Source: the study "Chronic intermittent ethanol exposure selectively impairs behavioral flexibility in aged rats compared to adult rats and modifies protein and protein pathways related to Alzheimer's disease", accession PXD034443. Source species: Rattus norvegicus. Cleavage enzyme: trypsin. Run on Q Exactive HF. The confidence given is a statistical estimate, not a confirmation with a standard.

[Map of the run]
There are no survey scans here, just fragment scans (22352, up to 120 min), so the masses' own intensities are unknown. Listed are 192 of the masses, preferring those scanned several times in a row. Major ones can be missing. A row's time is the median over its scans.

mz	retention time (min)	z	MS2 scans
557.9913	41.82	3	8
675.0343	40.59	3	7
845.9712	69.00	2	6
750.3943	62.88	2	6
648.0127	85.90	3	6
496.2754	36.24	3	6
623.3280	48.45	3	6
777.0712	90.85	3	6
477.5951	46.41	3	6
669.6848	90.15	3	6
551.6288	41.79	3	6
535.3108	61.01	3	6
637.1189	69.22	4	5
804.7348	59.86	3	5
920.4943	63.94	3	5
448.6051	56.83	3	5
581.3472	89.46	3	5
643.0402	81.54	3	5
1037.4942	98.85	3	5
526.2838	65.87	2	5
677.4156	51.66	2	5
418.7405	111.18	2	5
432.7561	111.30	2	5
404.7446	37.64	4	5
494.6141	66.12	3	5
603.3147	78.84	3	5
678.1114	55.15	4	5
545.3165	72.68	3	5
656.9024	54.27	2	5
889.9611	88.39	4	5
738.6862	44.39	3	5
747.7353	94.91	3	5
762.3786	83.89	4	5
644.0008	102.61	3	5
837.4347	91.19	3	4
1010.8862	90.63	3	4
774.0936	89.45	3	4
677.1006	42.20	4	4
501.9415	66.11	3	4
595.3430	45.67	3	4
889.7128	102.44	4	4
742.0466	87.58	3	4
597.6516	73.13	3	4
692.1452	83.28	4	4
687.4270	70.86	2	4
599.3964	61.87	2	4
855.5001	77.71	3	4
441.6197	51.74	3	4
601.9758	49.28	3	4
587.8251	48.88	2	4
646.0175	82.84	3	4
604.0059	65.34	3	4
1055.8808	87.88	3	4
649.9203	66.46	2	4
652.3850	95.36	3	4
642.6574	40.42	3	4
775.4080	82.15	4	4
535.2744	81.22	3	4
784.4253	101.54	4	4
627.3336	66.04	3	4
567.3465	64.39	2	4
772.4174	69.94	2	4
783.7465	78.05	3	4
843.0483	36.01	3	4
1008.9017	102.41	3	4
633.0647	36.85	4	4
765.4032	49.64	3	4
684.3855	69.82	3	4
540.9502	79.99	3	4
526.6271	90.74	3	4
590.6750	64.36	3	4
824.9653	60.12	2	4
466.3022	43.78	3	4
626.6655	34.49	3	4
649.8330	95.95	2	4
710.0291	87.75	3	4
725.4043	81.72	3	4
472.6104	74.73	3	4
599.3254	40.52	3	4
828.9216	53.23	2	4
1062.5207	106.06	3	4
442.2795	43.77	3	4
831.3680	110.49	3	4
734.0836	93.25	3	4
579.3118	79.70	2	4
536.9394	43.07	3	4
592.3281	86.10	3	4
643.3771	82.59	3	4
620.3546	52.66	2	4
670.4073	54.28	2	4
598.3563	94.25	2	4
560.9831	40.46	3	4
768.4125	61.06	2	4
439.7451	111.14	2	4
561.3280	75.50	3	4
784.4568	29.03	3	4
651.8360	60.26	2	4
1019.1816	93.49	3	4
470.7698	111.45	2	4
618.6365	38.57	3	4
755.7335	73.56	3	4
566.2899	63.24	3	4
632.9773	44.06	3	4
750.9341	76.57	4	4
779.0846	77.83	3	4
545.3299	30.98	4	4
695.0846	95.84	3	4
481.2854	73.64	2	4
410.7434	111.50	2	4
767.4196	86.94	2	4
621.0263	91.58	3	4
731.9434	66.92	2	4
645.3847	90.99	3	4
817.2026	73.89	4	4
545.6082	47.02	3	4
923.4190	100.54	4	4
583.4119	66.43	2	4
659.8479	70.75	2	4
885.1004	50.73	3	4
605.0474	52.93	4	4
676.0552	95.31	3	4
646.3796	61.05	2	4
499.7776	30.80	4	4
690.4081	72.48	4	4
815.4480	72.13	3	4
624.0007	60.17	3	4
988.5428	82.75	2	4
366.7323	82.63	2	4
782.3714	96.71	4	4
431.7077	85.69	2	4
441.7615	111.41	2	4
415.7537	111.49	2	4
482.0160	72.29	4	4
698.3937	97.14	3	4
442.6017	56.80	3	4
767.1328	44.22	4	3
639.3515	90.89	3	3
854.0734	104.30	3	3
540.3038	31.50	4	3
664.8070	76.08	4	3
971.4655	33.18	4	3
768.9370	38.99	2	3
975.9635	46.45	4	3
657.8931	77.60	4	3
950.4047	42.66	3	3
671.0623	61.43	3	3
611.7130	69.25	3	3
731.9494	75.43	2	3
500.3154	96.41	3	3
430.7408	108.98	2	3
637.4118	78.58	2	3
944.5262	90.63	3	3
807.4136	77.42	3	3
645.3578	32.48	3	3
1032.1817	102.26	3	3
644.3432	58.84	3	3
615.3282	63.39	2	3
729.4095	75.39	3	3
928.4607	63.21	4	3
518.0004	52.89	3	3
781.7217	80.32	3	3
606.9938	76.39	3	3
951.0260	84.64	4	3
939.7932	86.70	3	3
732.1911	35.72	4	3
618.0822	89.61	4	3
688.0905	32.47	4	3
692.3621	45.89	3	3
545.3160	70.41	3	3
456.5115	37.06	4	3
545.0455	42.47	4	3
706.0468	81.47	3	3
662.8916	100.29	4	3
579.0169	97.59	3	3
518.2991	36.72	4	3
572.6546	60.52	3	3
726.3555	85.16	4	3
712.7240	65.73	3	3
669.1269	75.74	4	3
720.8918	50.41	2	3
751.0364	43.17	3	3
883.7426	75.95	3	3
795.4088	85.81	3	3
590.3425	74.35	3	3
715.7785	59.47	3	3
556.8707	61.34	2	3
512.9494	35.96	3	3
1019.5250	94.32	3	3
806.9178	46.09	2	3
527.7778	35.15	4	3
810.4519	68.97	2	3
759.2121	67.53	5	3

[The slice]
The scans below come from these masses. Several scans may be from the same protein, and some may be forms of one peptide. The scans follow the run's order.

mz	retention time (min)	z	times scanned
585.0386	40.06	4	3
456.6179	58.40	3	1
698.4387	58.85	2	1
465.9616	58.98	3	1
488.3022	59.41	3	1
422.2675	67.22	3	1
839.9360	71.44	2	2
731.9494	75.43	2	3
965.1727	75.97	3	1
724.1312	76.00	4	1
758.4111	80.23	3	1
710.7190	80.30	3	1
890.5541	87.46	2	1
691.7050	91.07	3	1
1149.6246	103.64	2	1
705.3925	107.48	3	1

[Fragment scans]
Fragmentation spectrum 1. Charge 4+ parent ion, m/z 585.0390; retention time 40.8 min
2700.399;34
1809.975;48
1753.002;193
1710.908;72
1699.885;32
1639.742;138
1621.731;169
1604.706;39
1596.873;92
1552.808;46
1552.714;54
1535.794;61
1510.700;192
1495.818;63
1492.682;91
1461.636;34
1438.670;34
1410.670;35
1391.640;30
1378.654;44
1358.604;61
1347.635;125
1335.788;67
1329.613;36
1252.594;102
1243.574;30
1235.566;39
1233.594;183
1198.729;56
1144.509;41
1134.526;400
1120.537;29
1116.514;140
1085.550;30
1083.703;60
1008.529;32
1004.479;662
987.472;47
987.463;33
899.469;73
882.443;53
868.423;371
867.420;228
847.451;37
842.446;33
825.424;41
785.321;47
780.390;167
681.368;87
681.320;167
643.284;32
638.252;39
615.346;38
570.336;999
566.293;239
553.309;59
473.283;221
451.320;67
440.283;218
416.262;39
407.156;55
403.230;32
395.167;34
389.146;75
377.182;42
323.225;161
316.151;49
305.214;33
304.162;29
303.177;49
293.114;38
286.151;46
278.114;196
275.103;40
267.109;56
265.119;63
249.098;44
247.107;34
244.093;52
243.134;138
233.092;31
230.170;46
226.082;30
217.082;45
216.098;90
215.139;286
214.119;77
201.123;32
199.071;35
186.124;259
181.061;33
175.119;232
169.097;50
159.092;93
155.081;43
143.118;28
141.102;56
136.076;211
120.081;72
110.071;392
Interpretation: [TMTpro]-NEEQHFYWGGSQPGIQR
Match probability: 0.99
What each peak is:
* 110.071 = imm(H)
* 120.081 = imm(F)
* 136.076 = imm(Y)
* 159.092 = imm(W)
* 175.119 = y1
* 286.151 = y2-NH3
* 303.177 = y2
* 305.214 = cleaved tag
* 395.167 = int(EQH)
* 416.262 = y3
* 473.283 = y4
* 553.309 = y5-NH3
* 570.336 = y5
* 681.368 = y6-NH3
* 825.424 = y8-NH3
* 842.446 = y8
* 882.443 = y9-NH3
* 899.469 = y9
* 1085.550 = y10
* 1235.566 = b7-NH3
* 1252.594 = b7
* 1378.654 = y12-NH3
* 1410.670 = a8
* 1438.670 = b8
* 1552.714 = b10
* 1621.731 = b11-H2O
* 1639.742 = b11

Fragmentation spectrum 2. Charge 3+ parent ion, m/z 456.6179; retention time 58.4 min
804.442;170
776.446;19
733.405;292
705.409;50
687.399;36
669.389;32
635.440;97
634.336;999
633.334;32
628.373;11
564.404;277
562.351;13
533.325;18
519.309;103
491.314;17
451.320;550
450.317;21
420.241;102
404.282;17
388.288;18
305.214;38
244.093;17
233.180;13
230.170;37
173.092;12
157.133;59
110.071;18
Interpretation: [TMTpro]-DVDVALK[TMTpro]
Match probability: 0.99
What each peak is:
* 305.214 = cleaved tag
* 420.241 = b1
* 451.320 = y1
* 491.314 = a2
* 519.309 = b2
* 564.404 = y2
* 634.336 = b3
* 635.440 = y3
* 705.409 = a4
* 733.405 = b4
* 776.446 = a5
* 804.442 = b5

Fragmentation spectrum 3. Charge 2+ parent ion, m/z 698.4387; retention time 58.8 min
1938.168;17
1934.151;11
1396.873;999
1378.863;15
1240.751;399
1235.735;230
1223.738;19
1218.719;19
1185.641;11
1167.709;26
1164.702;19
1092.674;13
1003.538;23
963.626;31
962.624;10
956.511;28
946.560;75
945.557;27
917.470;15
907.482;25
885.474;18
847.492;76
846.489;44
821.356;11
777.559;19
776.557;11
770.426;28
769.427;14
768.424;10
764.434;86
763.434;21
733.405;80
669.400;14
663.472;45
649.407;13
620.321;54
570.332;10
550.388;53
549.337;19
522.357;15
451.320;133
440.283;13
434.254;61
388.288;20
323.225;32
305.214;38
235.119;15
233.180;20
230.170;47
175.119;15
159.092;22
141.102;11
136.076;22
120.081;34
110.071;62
Interpretation: [TMTpro]-EGELLVK[TMTpro]
Match probability: 0.98
What each peak is:
* 305.214 = cleaved tag
* 434.254 = b1
* 451.320 = y1
* 550.388 = y2
* 620.321 = b3
* 663.472 = y3
* 733.405 = b4
* 776.557 = y4
* 846.489 = b5
* 945.557 = b6
* 962.624 = y6

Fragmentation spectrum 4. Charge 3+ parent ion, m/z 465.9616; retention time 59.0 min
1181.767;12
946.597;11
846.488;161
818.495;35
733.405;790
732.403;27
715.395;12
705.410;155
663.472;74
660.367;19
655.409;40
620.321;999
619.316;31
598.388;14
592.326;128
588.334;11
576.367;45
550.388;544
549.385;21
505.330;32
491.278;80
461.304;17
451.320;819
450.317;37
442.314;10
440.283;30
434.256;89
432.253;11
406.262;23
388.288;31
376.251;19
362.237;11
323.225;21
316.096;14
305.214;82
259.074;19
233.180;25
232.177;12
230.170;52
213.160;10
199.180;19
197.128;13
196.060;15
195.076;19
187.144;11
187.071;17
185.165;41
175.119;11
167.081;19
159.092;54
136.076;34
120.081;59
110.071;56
Same neutral mass as scan 3, in a different charge state and at about the same time. Shared peaks include that scan's b1, b3, b4, b5, y1, y2 and y3.
Interpretation: [TMTpro]-EGELLVK[TMTpro]
Match probability: 0.99
What each peak is:
* 185.165 = int(LV-CO)
* 187.071 = int(GE)
* 213.160 = int(LV)
* 305.214 = cleaved tag
* 406.262 = a1
* 434.256 = b1
* 451.320 = y1
* 491.278 = b2
* 550.388 = y2
* 592.326 = a3
* 620.321 = b3
* 663.472 = y3
* 705.410 = a4
* 715.395 = b4-H2O
* 733.405 = b4
* 818.495 = a5
* 846.488 = b5

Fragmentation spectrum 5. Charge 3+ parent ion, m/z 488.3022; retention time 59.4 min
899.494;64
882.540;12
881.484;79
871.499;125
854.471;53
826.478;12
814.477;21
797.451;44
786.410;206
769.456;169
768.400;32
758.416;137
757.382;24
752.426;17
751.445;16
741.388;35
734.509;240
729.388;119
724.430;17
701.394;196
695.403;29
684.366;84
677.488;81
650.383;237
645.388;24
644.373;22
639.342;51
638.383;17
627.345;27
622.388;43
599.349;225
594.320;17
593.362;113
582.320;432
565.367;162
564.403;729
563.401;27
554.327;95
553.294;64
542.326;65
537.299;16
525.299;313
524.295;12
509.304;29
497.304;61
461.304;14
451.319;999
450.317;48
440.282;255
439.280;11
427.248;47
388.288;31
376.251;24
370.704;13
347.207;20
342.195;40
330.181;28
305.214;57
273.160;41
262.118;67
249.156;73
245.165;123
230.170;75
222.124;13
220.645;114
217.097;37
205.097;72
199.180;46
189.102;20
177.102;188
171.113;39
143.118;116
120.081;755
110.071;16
Interpretation: [TMTpro]-GYGFGLIK[TMTpro]
Match probability: 0.99
What each peak is:
* 120.081 = imm(F)
* 143.118 = int(GL-CO)
* 171.113 = int(GL)
* 177.102 = int(GF-CO)
* 205.097 = int(GF)
* 262.118 = int(GFG)
* 305.214 = cleaved tag
* 451.319 = y1
* 497.304 = a2
* 525.299 = b2
* 554.327 = a3
* 564.403 = y2
* 582.320 = b3
* 677.488 = y3
* 701.394 = a4
* 729.388 = b4
* 734.509 = y4
* 758.416 = a5
* 768.400 = b5-H2O
* 786.410 = b5
* 871.499 = a6
* 881.484 = b6-H2O
* 899.494 = b6

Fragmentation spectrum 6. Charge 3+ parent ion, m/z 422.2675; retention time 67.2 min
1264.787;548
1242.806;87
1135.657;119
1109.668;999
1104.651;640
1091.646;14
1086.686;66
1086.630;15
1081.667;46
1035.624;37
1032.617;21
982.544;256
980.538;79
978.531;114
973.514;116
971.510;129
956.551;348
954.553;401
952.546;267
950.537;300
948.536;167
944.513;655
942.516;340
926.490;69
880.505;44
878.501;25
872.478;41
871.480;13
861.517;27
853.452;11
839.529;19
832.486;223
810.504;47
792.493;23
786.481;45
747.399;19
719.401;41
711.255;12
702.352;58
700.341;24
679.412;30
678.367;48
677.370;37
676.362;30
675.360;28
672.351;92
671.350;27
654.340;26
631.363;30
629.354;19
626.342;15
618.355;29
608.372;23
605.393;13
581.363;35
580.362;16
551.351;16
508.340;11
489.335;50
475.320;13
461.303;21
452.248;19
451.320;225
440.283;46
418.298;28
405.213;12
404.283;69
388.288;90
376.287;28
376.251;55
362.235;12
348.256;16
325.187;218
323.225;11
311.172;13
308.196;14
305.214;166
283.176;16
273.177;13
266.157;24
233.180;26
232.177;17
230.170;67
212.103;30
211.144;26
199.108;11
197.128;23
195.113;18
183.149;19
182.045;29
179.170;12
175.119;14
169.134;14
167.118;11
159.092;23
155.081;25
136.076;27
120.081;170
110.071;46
Interpretation: [TMTpro]-LGQGPGK[TMTpro]
Match probability: 0.90
What each peak is:
* 305.214 = cleaved tag
* 418.298 = b1
* 451.320 = y1
* 475.320 = b2
* 508.340 = y2
* 605.393 = y3
* 1264.787 = parent

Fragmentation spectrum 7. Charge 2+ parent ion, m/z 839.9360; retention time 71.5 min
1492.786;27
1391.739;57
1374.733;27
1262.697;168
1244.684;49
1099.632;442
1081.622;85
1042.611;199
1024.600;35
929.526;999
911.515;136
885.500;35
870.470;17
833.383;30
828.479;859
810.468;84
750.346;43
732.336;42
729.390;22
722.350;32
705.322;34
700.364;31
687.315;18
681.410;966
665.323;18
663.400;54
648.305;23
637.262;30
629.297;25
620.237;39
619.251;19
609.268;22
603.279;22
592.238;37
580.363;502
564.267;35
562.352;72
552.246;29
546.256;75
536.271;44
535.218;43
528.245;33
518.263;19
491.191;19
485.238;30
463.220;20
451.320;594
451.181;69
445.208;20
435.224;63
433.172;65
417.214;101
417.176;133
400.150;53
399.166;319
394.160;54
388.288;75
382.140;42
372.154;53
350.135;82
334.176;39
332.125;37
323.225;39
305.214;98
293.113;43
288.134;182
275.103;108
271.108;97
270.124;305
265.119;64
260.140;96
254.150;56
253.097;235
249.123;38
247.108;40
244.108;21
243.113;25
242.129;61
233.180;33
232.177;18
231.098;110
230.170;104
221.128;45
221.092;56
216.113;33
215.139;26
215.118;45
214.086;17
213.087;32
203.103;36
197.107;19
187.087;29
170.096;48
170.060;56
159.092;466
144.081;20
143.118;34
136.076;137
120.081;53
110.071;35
Interpretation: WTEYGLTFTEK[TMTpro]
Match probability: 0.99
What each peak is:
* 120.081 = imm(F)
* 136.076 = imm(Y)
* 159.092 = imm(W)
* 203.103 = int(TE-CO)
* 213.087 = int(TE-H2O)
* 215.139 = int(LT)
* 221.092 = int(YG)
* 221.128 = int(TF-CO)
* 231.098 = int(TE)
* 249.123 = int(TF)
* 260.140 = a2
* 265.119 = int(EY-CO)
* 270.124 = b2-H2O
* 275.103 = int(EY-H2O)
* 288.134 = b2
* 293.113 = int(EY)
* 305.214 = cleaved tag
* 332.125 = int(EYG-H2O)
* 334.176 = int(YGL)
* 350.135 = int(EYG)
* 394.160 = int(TEY)
* 399.166 = b3-H2O
* 417.176 = b3
* 435.224 = int(YGLT)
* 451.181 = int(TEYG)
* 451.320 = y1
* 463.220 = int(EYGL)
* 562.352 = y2-H2O
* 580.363 = y2
* 609.268 = a5
* 619.251 = b5-H2O
* 637.262 = b5
* 663.400 = y3-H2O
* 681.410 = y3
* 722.350 = a6
* 732.336 = b6-H2O
* 750.346 = b6
* 810.468 = y4-H2O
* 828.479 = y4
* 833.383 = b7-H2O
* 911.515 = y5-H2O
* 929.526 = y5
* 1024.600 = y6-H2O
* 1042.611 = y6
* 1081.622 = y7-H2O
* 1099.632 = y7
* 1244.684 = y8-H2O
* 1262.697 = y8
* 1391.739 = y9
* 1492.786 = y10

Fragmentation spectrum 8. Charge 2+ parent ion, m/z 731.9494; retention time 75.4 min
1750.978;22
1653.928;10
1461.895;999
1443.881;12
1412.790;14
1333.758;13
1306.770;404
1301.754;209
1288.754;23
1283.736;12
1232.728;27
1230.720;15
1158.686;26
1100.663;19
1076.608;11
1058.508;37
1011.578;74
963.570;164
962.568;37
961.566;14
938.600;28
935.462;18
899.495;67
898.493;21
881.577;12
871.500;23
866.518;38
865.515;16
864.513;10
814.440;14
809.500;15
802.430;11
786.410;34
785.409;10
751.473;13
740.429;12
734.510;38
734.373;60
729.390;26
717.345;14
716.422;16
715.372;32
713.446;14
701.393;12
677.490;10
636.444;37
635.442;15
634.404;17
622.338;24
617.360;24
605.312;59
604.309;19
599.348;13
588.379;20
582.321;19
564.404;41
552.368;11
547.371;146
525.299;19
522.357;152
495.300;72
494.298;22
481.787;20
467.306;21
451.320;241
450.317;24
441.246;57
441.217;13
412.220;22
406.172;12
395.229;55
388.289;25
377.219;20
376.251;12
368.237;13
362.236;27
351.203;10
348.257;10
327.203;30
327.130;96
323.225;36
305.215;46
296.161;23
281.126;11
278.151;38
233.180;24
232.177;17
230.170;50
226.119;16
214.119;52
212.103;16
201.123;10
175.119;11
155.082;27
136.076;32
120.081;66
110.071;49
The same neutral mass as scan 5, in a different charge state, but 16 min later. The peaks in common include that scan's b3, b4, b5, b6, y1, y2, y3 and y4.
Interpretation: [TMTpro]-GYGFGLIK[TMTpro]
Match probability: 0.99
What each peak is:
* 120.081 = imm(F)
* 136.076 = imm(Y)
* 305.215 = cleaved tag
* 362.236 = b1
* 451.320 = y1
* 525.299 = b2
* 564.404 = y2
* 582.321 = b3
* 677.490 = y3
* 701.393 = a4
* 729.390 = b4
* 734.510 = y4
* 786.410 = b5
* 871.500 = a6
* 881.577 = y5
* 899.495 = b6
* 938.600 = y6

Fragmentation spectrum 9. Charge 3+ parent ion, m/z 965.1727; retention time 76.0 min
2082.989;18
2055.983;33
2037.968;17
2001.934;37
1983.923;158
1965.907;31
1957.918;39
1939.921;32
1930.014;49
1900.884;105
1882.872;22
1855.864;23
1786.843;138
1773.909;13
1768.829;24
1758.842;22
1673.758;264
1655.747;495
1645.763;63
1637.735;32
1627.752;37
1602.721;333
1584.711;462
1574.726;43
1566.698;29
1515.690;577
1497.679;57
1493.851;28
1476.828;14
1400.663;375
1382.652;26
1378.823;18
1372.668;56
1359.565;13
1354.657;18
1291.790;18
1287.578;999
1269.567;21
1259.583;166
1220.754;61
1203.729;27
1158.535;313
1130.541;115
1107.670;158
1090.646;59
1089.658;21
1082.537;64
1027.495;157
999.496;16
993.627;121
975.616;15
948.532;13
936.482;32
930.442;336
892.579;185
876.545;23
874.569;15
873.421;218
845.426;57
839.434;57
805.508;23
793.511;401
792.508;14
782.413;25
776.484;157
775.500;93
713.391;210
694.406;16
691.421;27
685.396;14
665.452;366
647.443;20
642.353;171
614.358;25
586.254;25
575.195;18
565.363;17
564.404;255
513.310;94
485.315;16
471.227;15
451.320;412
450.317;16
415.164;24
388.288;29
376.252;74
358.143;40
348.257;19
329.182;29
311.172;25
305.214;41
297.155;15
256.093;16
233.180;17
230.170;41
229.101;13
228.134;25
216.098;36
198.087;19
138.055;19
Interpretation: [TMTpro]-AHEAC[Carbamidomethyl]GPMEIDSALNTVQTLK[TMTpro]
Match probability: 0.99
What each peak is:
* 198.087 = int(NT-H2O)
* 216.098 = int(NT)
* 228.134 = int(LN)
* 229.101 = int(PM)
* 305.214 = cleaved tag
* 311.172 = int(LNT-H2O)
* 329.182 = int(LNT)
* 348.257 = a1
* 358.143 = int(PME)
* 376.252 = b1
* 415.164 = int(GPME)
* 451.320 = y1
* 471.227 = int(PMEI)
* 485.315 = a2
* 513.310 = b2
* 564.404 = y2
* 586.254 = int(PMEID)
* 614.358 = a3
* 642.353 = b3
* 647.443 = y3-H2O
* 665.452 = y3
* 685.396 = a4
* 713.391 = b4
* 775.500 = y4-H2O
* 776.484 = y4-NH3
* 793.511 = y4
* 845.426 = a5
* 873.421 = b5
* 874.569 = y5-H2O
* 892.579 = y5
* 930.442 = b6
* 975.616 = y6-H2O
* 993.627 = y6
* 999.496 = a7
* 1027.495 = b7
* 1089.658 = y7-H2O
* 1090.646 = y7-NH3
* 1107.670 = y7
* 1130.541 = a8
* 1158.535 = b8
* 1203.729 = y8-NH3
* 1220.754 = y8
* 1259.583 = a9
* 1269.567 = b9-H2O
* 1287.578 = b9
* 1291.790 = y9
* 1372.668 = a10
* 1378.823 = y10
* 1382.652 = b10-H2O
* 1400.663 = b10
* 1476.828 = y11-NH3
* 1493.851 = y11
* 1497.679 = b11-H2O
* 1515.690 = b11
* 1574.726 = a12
* 1584.711 = b12-H2O
* 1602.721 = b12
* 1645.763 = a13
* 1655.747 = b13-H2O
* 1673.758 = b13
* 1758.842 = a14
* 1768.829 = b14-H2O
* 1786.843 = b14
* 1882.872 = b15-H2O
* 1900.884 = b15
* 1983.923 = b16-H2O
* 2001.934 = b16
* 2082.989 = b17-H2O

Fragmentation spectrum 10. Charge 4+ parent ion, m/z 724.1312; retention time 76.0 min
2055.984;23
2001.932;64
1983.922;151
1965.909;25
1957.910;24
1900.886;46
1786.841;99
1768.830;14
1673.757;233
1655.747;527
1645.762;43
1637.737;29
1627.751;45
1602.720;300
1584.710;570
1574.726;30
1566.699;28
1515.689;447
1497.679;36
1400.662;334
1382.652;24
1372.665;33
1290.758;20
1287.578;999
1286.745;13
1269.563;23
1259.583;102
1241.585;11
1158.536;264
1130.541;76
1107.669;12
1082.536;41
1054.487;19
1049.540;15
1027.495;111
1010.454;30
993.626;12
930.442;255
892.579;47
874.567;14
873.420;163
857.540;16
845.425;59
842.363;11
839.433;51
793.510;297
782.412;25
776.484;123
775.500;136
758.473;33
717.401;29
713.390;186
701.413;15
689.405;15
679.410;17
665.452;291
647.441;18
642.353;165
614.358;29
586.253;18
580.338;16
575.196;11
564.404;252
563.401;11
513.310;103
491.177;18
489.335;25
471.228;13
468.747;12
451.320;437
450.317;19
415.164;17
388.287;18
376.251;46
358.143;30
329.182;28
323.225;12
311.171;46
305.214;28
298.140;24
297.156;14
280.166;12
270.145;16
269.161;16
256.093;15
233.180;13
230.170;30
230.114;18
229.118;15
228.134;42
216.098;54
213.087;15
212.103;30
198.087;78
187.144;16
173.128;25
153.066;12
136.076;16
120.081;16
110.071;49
Same neutral mass as scan 9, in a different charge state and at about the same time. Recurring here: that scan's b16, y1, y2, y3, y4, y5, y6 and y7.
Interpretation: [TMTpro]-AHEAC[Carbamidomethyl]GPMEIDSALNTVQTLK[TMTpro]
Match probability: 0.99
What each peak is:
* 110.071 = imm(H)
* 198.087 = int(NT-H2O)
* 212.103 = int(QT-H2O)
* 216.098 = int(NT)
* 228.134 = int(LN)
* 229.118 = int(ID)
* 230.114 = int(QT)
* 305.214 = cleaved tag
* 311.171 = int(LNT-H2O)
* 329.182 = int(LNT)
* 358.143 = int(PME)
* 376.251 = b1
* 415.164 = int(GPME)
* 451.320 = y1
* 471.228 = int(PMEI)
* 513.310 = b2
* 564.404 = y2
* 586.253 = int(PMEID)
* 614.358 = a3
* 642.353 = b3
* 647.441 = y3-H2O
* 665.452 = y3
* 713.390 = b4
* 775.500 = y4-H2O
* 776.484 = y4-NH3
* 793.510 = y4
* 845.425 = a5
* 873.420 = b5
* 874.567 = y5-H2O
* 892.579 = y5
* 930.442 = b6
* 993.626 = y6
* 1027.495 = b7
* 1107.669 = y7
* 1130.541 = a8
* 1158.536 = b8
* 1259.583 = a9
* 1269.563 = b9-H2O
* 1287.578 = b9
* 1372.665 = a10
* 1382.652 = b10-H2O
* 1400.662 = b10
* 1497.679 = b11-H2O
* 1515.689 = b11
* 1574.726 = a12
* 1584.710 = b12-H2O
* 1602.720 = b12
* 1645.762 = a13
* 1655.747 = b13-H2O
* 1673.757 = b13
* 1768.830 = b14-H2O
* 1786.841 = b14
* 1900.886 = b15
* 1983.922 = b16-H2O
* 2001.932 = b16

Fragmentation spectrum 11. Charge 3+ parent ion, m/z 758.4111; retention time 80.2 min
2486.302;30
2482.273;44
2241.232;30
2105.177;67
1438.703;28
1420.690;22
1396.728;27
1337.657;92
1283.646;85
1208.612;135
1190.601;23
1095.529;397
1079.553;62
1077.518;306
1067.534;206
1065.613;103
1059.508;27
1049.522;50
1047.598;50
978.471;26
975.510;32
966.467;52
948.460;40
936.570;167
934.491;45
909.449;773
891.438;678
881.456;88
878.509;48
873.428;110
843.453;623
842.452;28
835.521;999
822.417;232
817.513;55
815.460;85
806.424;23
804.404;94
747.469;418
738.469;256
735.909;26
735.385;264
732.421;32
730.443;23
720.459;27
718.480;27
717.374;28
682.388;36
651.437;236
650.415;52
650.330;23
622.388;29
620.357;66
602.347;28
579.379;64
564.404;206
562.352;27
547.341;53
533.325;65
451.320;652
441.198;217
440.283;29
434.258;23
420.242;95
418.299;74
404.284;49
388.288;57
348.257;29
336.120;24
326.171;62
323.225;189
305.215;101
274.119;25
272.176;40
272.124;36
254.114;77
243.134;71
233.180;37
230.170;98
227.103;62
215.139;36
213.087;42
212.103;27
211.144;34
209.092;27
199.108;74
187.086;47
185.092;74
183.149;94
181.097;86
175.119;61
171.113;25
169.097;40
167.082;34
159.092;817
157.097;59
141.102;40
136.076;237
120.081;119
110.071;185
Interpretation: [TMTpro]-DLSDSSWIETPSSIK[TMTpro]
Match probability: 0.99
What each peak is:
* 157.097 = int(PS-CO)
* 159.092 = imm(W)
* 167.082 = int(PS-H2O)
* 171.113 = int(TP-CO)
* 181.097 = int(TP-H2O)
* 185.092 = int(PS)
* 199.108 = int(TP)
* 215.139 = int(IE-CO)
* 243.134 = int(IE)
* 254.114 = int(PSS-H2O)
* 272.124 = int(PSS)
* 274.119 = int(SW)
* 305.215 = cleaved tag
* 420.242 = b1
* 451.320 = y1
* 533.325 = b2
* 564.404 = y2
* 602.347 = b3-H2O
* 620.357 = b3
* 651.437 = y3
* 717.374 = b4-H2O
* 720.459 = y4-H2O
* 735.385 = b4
* 738.469 = y4
* 804.404 = b5-H2O
* 817.513 = y5-H2O
* 822.417 = b5
* 835.521 = y5
* 881.456 = a6
* 891.438 = b6-H2O
* 909.449 = b6
* 936.570 = y6
* 1047.598 = y7-H2O
* 1065.613 = y7
* 1067.534 = a7
* 1077.518 = b7-H2O
* 1095.529 = b7
* 1190.601 = b8-H2O
* 1208.612 = b8
* 1337.657 = b9
* 1420.690 = b10-H2O
* 1438.703 = b10

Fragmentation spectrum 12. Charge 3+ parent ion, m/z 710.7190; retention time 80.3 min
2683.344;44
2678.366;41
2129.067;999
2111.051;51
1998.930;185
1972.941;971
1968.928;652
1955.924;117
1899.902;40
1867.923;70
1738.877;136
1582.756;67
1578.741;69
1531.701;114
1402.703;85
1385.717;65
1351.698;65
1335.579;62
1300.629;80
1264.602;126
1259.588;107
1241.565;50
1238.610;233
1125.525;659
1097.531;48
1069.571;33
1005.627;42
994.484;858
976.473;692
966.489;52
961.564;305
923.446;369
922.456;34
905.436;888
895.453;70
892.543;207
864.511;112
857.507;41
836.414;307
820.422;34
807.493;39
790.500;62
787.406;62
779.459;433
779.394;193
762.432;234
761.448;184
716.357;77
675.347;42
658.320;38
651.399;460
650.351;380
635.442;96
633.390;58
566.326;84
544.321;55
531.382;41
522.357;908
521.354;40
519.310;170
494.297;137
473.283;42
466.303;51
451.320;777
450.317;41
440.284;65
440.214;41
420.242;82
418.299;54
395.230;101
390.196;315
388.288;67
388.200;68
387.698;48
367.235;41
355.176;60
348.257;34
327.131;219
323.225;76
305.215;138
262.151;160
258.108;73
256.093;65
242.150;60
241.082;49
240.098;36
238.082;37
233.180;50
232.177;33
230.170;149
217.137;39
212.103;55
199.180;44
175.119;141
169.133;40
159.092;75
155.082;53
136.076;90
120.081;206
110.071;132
Interpretation: [TMTpro]-DVMEGSAMLIQEAK[TMTpro]
Match probability: 0.99
What each peak is:
* 240.098 = int(QE-H2O)
* 242.150 = int(IQ)
* 258.108 = int(QE)
* 305.215 = cleaved tag
* 420.242 = b1
* 451.320 = y1
* 519.310 = b2
* 522.357 = y2
* 633.390 = y3-H2O
* 650.351 = b3
* 651.399 = y3
* 761.448 = y4-H2O
* 762.432 = y4-NH3
* 779.394 = b4
* 779.459 = y4
* 836.414 = b5
* 892.543 = y5
* 895.453 = a6
* 905.436 = b6-H2O
* 923.446 = b6
* 966.489 = a7
* 976.473 = b7-H2O
* 994.484 = b7
* 1005.627 = y6
* 1097.531 = a8
* 1125.525 = b8
* 1238.610 = b9
* 1351.698 = b10

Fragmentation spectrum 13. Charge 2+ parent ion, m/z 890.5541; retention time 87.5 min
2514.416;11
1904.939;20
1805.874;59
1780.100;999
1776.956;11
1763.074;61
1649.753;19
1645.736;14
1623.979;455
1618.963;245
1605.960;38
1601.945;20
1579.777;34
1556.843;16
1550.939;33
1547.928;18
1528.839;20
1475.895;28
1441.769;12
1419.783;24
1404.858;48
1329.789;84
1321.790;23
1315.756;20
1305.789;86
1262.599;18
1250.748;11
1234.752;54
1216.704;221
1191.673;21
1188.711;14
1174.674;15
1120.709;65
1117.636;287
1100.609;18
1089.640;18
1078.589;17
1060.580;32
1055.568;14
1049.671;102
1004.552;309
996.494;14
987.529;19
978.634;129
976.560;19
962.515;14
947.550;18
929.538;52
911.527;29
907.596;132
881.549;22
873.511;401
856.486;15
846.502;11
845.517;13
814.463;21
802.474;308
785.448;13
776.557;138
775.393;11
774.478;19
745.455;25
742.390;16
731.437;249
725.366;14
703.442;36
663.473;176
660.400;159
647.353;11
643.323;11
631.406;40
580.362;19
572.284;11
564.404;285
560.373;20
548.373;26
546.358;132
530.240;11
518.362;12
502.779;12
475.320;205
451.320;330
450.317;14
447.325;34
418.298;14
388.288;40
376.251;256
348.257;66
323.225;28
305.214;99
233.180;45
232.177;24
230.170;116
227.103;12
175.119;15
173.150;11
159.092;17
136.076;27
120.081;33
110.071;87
Interpretation: [TMTpro]-AVANAAAMLVLK[TMTpro]
Match probability: 0.99
What each peak is:
* 305.214 = cleaved tag
* 348.257 = a1
* 376.251 = b1
* 447.325 = a2
* 451.320 = y1
* 475.320 = b2
* 518.362 = a3
* 546.358 = b3
* 564.404 = y2
* 660.400 = b4
* 663.473 = y3
* 703.442 = a5
* 731.437 = b5
* 774.478 = a6
* 776.557 = y4
* 785.448 = b6-NH3
* 802.474 = b6
* 845.517 = a7
* 856.486 = b7-NH3
* 873.511 = b7
* 881.549 = parent-H2O^2
* 907.596 = y5
* 976.560 = a8
* 978.634 = y6
* 987.529 = b8-NH3
* 1004.552 = b8
* 1049.671 = y7
* 1089.640 = a9
* 1100.609 = b9-NH3
* 1117.636 = b9
* 1120.709 = y8
* 1188.711 = a10
* 1216.704 = b10
* 1234.752 = y9
* 1305.789 = y10
* 1329.789 = b11
* 1404.858 = y11
* 1780.100 = parent

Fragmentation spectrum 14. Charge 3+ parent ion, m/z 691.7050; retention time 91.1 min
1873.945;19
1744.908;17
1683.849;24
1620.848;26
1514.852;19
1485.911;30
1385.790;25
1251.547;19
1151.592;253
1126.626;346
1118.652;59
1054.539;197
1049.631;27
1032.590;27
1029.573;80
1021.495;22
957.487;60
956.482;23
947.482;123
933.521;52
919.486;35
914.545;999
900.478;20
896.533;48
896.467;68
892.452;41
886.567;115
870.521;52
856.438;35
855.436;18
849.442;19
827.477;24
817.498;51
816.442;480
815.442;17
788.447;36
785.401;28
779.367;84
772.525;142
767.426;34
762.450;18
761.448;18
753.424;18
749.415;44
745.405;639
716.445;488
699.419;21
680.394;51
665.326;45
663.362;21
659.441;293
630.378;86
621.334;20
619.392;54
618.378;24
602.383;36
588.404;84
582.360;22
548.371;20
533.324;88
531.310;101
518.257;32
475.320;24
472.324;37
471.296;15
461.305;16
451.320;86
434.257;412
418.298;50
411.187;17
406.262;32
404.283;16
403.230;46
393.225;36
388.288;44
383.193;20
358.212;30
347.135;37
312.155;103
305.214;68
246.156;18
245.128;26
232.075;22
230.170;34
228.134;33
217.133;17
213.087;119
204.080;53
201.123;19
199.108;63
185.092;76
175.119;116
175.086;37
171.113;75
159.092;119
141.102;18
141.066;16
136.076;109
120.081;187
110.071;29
Interpretation: [TMTpro]-EPVDAMPDPTPFLLAR
Match probability: 0.99
What each peak is:
* 120.081 = imm(F)
* 171.113 = int(PT-CO)
* 175.119 = y1
* 185.092 = int(PD-CO)
* 199.108 = int(PT)
* 213.087 = int(PD)
* 217.133 = int(PF-CO)
* 245.128 = int(PF)
* 246.156 = y2
* 305.214 = cleaved tag
* 312.155 = int(PVD)
* 358.212 = int(PFL)
* 383.193 = int(PVDA)
* 406.262 = a1
* 411.187 = int(PDPT)
* 434.257 = b1
* 471.296 = int(PFLL)
* 472.324 = y4
* 531.310 = b2
* 602.383 = a3
* 619.392 = y5
* 630.378 = b3
* 699.419 = y6-NH3
* 716.445 = y6
* 745.405 = b4
* 788.447 = a5
* 816.442 = b5
* 817.498 = y7
* 896.533 = y8-H2O
* 914.545 = y8
* 919.486 = a6
* 947.482 = b6
* 1029.573 = y9
* 1126.626 = y10

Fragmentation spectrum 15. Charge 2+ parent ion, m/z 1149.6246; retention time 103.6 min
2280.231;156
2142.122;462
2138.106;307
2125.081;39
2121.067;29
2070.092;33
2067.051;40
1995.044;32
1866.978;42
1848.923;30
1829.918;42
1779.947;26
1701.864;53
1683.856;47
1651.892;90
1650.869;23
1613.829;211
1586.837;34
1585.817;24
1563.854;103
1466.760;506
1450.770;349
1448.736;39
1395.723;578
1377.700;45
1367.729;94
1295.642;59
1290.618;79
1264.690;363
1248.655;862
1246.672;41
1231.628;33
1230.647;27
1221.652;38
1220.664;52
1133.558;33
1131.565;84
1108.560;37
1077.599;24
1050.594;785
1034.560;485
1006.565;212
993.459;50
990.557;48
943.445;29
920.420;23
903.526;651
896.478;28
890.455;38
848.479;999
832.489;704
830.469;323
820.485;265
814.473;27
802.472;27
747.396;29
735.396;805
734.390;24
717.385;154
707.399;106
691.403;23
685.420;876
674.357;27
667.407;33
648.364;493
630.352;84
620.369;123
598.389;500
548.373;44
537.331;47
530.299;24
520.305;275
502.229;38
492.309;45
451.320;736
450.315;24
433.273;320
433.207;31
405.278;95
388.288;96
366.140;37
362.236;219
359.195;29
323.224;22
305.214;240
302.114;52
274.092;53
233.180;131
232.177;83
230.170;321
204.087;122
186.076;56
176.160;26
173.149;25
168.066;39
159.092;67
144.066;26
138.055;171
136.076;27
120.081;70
Interpretation: [TMTpro]-GASQSLWDVFAFSFK[TMTpro]
Match probability: 0.99
What each peak is:
* 120.081 = imm(F)
* 159.092 = imm(W)
* 302.114 = int(WD)
* 305.214 = cleaved tag
* 362.236 = b1
* 405.278 = a2
* 433.207 = int(DVFA)
* 433.273 = b2
* 451.320 = y1
* 492.309 = a3
* 502.229 = int(SLWD)
* 520.305 = b3
* 598.389 = y2
* 620.369 = a4
* 630.352 = b4-H2O
* 648.364 = b4
* 667.407 = y3-H2O
* 685.420 = y3
* 707.399 = a5
* 717.385 = b5-H2O
* 735.396 = b5
* 814.473 = y4-H2O
* 820.485 = a6
* 830.469 = b6-H2O
* 832.489 = y4
* 848.479 = b6
* 903.526 = y5
* 1006.565 = a7
* 1034.560 = b7
* 1050.594 = y6
* 1220.664 = a9
* 1230.647 = b9-H2O
* 1231.628 = b9-NH3
* 1246.672 = y8-H2O
* 1248.655 = b9
* 1264.690 = y8
* 1367.729 = a10
* 1377.700 = b10-H2O
* 1395.723 = b10
* 1450.770 = y9
* 1466.760 = b11
* 1563.854 = y10
* 1613.829 = b12
* 1829.918 = b14-H2O

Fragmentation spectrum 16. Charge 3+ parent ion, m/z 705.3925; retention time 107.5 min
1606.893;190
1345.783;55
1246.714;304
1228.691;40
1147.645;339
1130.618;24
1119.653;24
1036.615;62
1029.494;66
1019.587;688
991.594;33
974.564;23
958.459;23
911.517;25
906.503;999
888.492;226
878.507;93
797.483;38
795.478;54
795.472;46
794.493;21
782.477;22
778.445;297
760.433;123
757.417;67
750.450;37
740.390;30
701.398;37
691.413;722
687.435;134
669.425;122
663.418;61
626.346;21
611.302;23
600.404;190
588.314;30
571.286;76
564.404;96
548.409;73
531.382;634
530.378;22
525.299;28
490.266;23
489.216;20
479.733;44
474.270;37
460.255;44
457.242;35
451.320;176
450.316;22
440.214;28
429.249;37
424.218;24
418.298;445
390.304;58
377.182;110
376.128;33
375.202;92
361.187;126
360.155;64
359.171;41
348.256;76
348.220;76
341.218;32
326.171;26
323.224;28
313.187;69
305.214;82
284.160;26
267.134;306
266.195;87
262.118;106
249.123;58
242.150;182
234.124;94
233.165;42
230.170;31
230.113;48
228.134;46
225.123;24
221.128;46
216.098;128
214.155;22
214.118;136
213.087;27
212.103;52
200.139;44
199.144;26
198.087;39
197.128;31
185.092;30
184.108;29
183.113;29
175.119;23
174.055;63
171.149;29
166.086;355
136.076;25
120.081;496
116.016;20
Interpretation: [TMTpro]-LLC[Carbamidomethyl]SQLQVVNFLQTF
Match probability: 0.99
What each peak is:
* 120.081 = imm(F)
* 166.086 = y1
* 171.149 = int(VV-CO)
* 198.087 = int(SQ-H2O)
* 199.144 = int(VV)
* 200.139 = int(QV-CO)
* 212.103 = int(QT-H2O)
* 214.118 = int(VN)
* 214.155 = int(QL-CO)
* 216.098 = int(SQ)
* 228.134 = int(QV)
* 230.113 = int(QT)
* 234.124 = int(NF-CO)
* 242.150 = int(QL)
* 249.123 = y2-H2O
* 262.118 = int(NF)
* 267.134 = y2
* 305.214 = cleaved tag
* 313.187 = int(VVN)
* 341.218 = int(LQV)
* 361.187 = int(VNF)
* 375.202 = int(NFL)
* 376.128 = int(C[Carbamidomethyl]SQ)
* 377.182 = y3-H2O
* 390.304 = a1
* 418.298 = b1
* 457.242 = int(SQLQ)
* 460.255 = int(VVNF)
* 474.270 = int(VNFL)
* 489.216 = int(LC[Carbamidomethyl]SQ)
* 490.266 = y4-H2O
* 531.382 = b2
* 663.418 = a3
* 691.413 = b3
* 750.450 = a4
* 760.433 = b4-H2O
* 778.445 = b4
* 878.507 = a5
* 888.492 = b5-H2O
* 906.503 = b5
* 991.594 = a6
* 1019.587 = b6
* 1119.653 = a7
* 1130.618 = b7-NH3
* 1147.645 = b7
* 1246.714 = b8
* 1345.783 = b9
* 1606.893 = b11

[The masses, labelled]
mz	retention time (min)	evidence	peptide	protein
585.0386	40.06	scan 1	[TMTpro]-NEEQHFYWGGSQPGIQR	Cntnap1
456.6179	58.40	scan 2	[TMTpro]-DVDVALK[TMTpro]	Tln2
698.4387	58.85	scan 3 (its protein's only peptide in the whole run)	[TMTpro]-EGELLVK[TMTpro]	Acsf3 (rests on one peptide)
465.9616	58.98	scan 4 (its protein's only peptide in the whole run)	[TMTpro]-EGELLVK[TMTpro]	Acsf3 (rests on one peptide)
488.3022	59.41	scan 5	[TMTpro]-GYGFGLIK[TMTpro]	Vdac1
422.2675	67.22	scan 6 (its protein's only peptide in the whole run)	[TMTpro]-LGQGPGK[TMTpro]	Vnn3 (rests on one peptide)
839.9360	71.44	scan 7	WTEYGLTFTEK[TMTpro]	Vdac1
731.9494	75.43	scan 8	[TMTpro]-GYGFGLIK[TMTpro]	Vdac1
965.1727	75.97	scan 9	[TMTpro]-AHEAC[Carbamidomethyl]GPMEIDSALNTVQTLK[TMTpro]	Tln2
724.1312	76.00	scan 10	[TMTpro]-AHEAC[Carbamidomethyl]GPMEIDSALNTVQTLK[TMTpro]	Tln2
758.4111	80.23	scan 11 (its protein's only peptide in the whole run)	[TMTpro]-DLSDSSWIETPSSIK[TMTpro]	Tbr1 (rests on one peptide)
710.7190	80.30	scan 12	[TMTpro]-DVMEGSAMLIQEAK[TMTpro]	Tln2
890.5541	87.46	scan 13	[TMTpro]-AVANAAAMLVLK[TMTpro]	Tln2
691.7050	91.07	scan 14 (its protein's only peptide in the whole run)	[TMTpro]-EPVDAMPDPTPFLLAR	Ccdc92 (rests on one peptide)
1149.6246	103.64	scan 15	[TMTpro]-GASQSLWDVFAFSFK[TMTpro]	Cntnap1
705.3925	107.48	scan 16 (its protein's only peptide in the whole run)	[TMTpro]-LLC[Carbamidomethyl]SQLQVVNFLQTF	Zwint (rests on one peptide)

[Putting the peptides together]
- Scans 1 and 15: 2 peptides of Contactin-associated protein 1 (Cntnap1, P97846). These scans cover residues 191-205 and 699-715 of its 1381 residues.
- Scans 2, 9, 10, 12 and 13: 4 peptides of Talin 2 (Tln2, D3ZA84). These scans cover residues 679-690, 1045-1065, 1161-1174 and 1212-1218 of its 2559 residues.
- Scans 5, 7 and 8: 2 peptides of Non-selective voltage-gated ion channel VDAC1 (Vdac1, Q9Z2L0). These scans cover residues 21-28 and 64-74 of its 283 residues.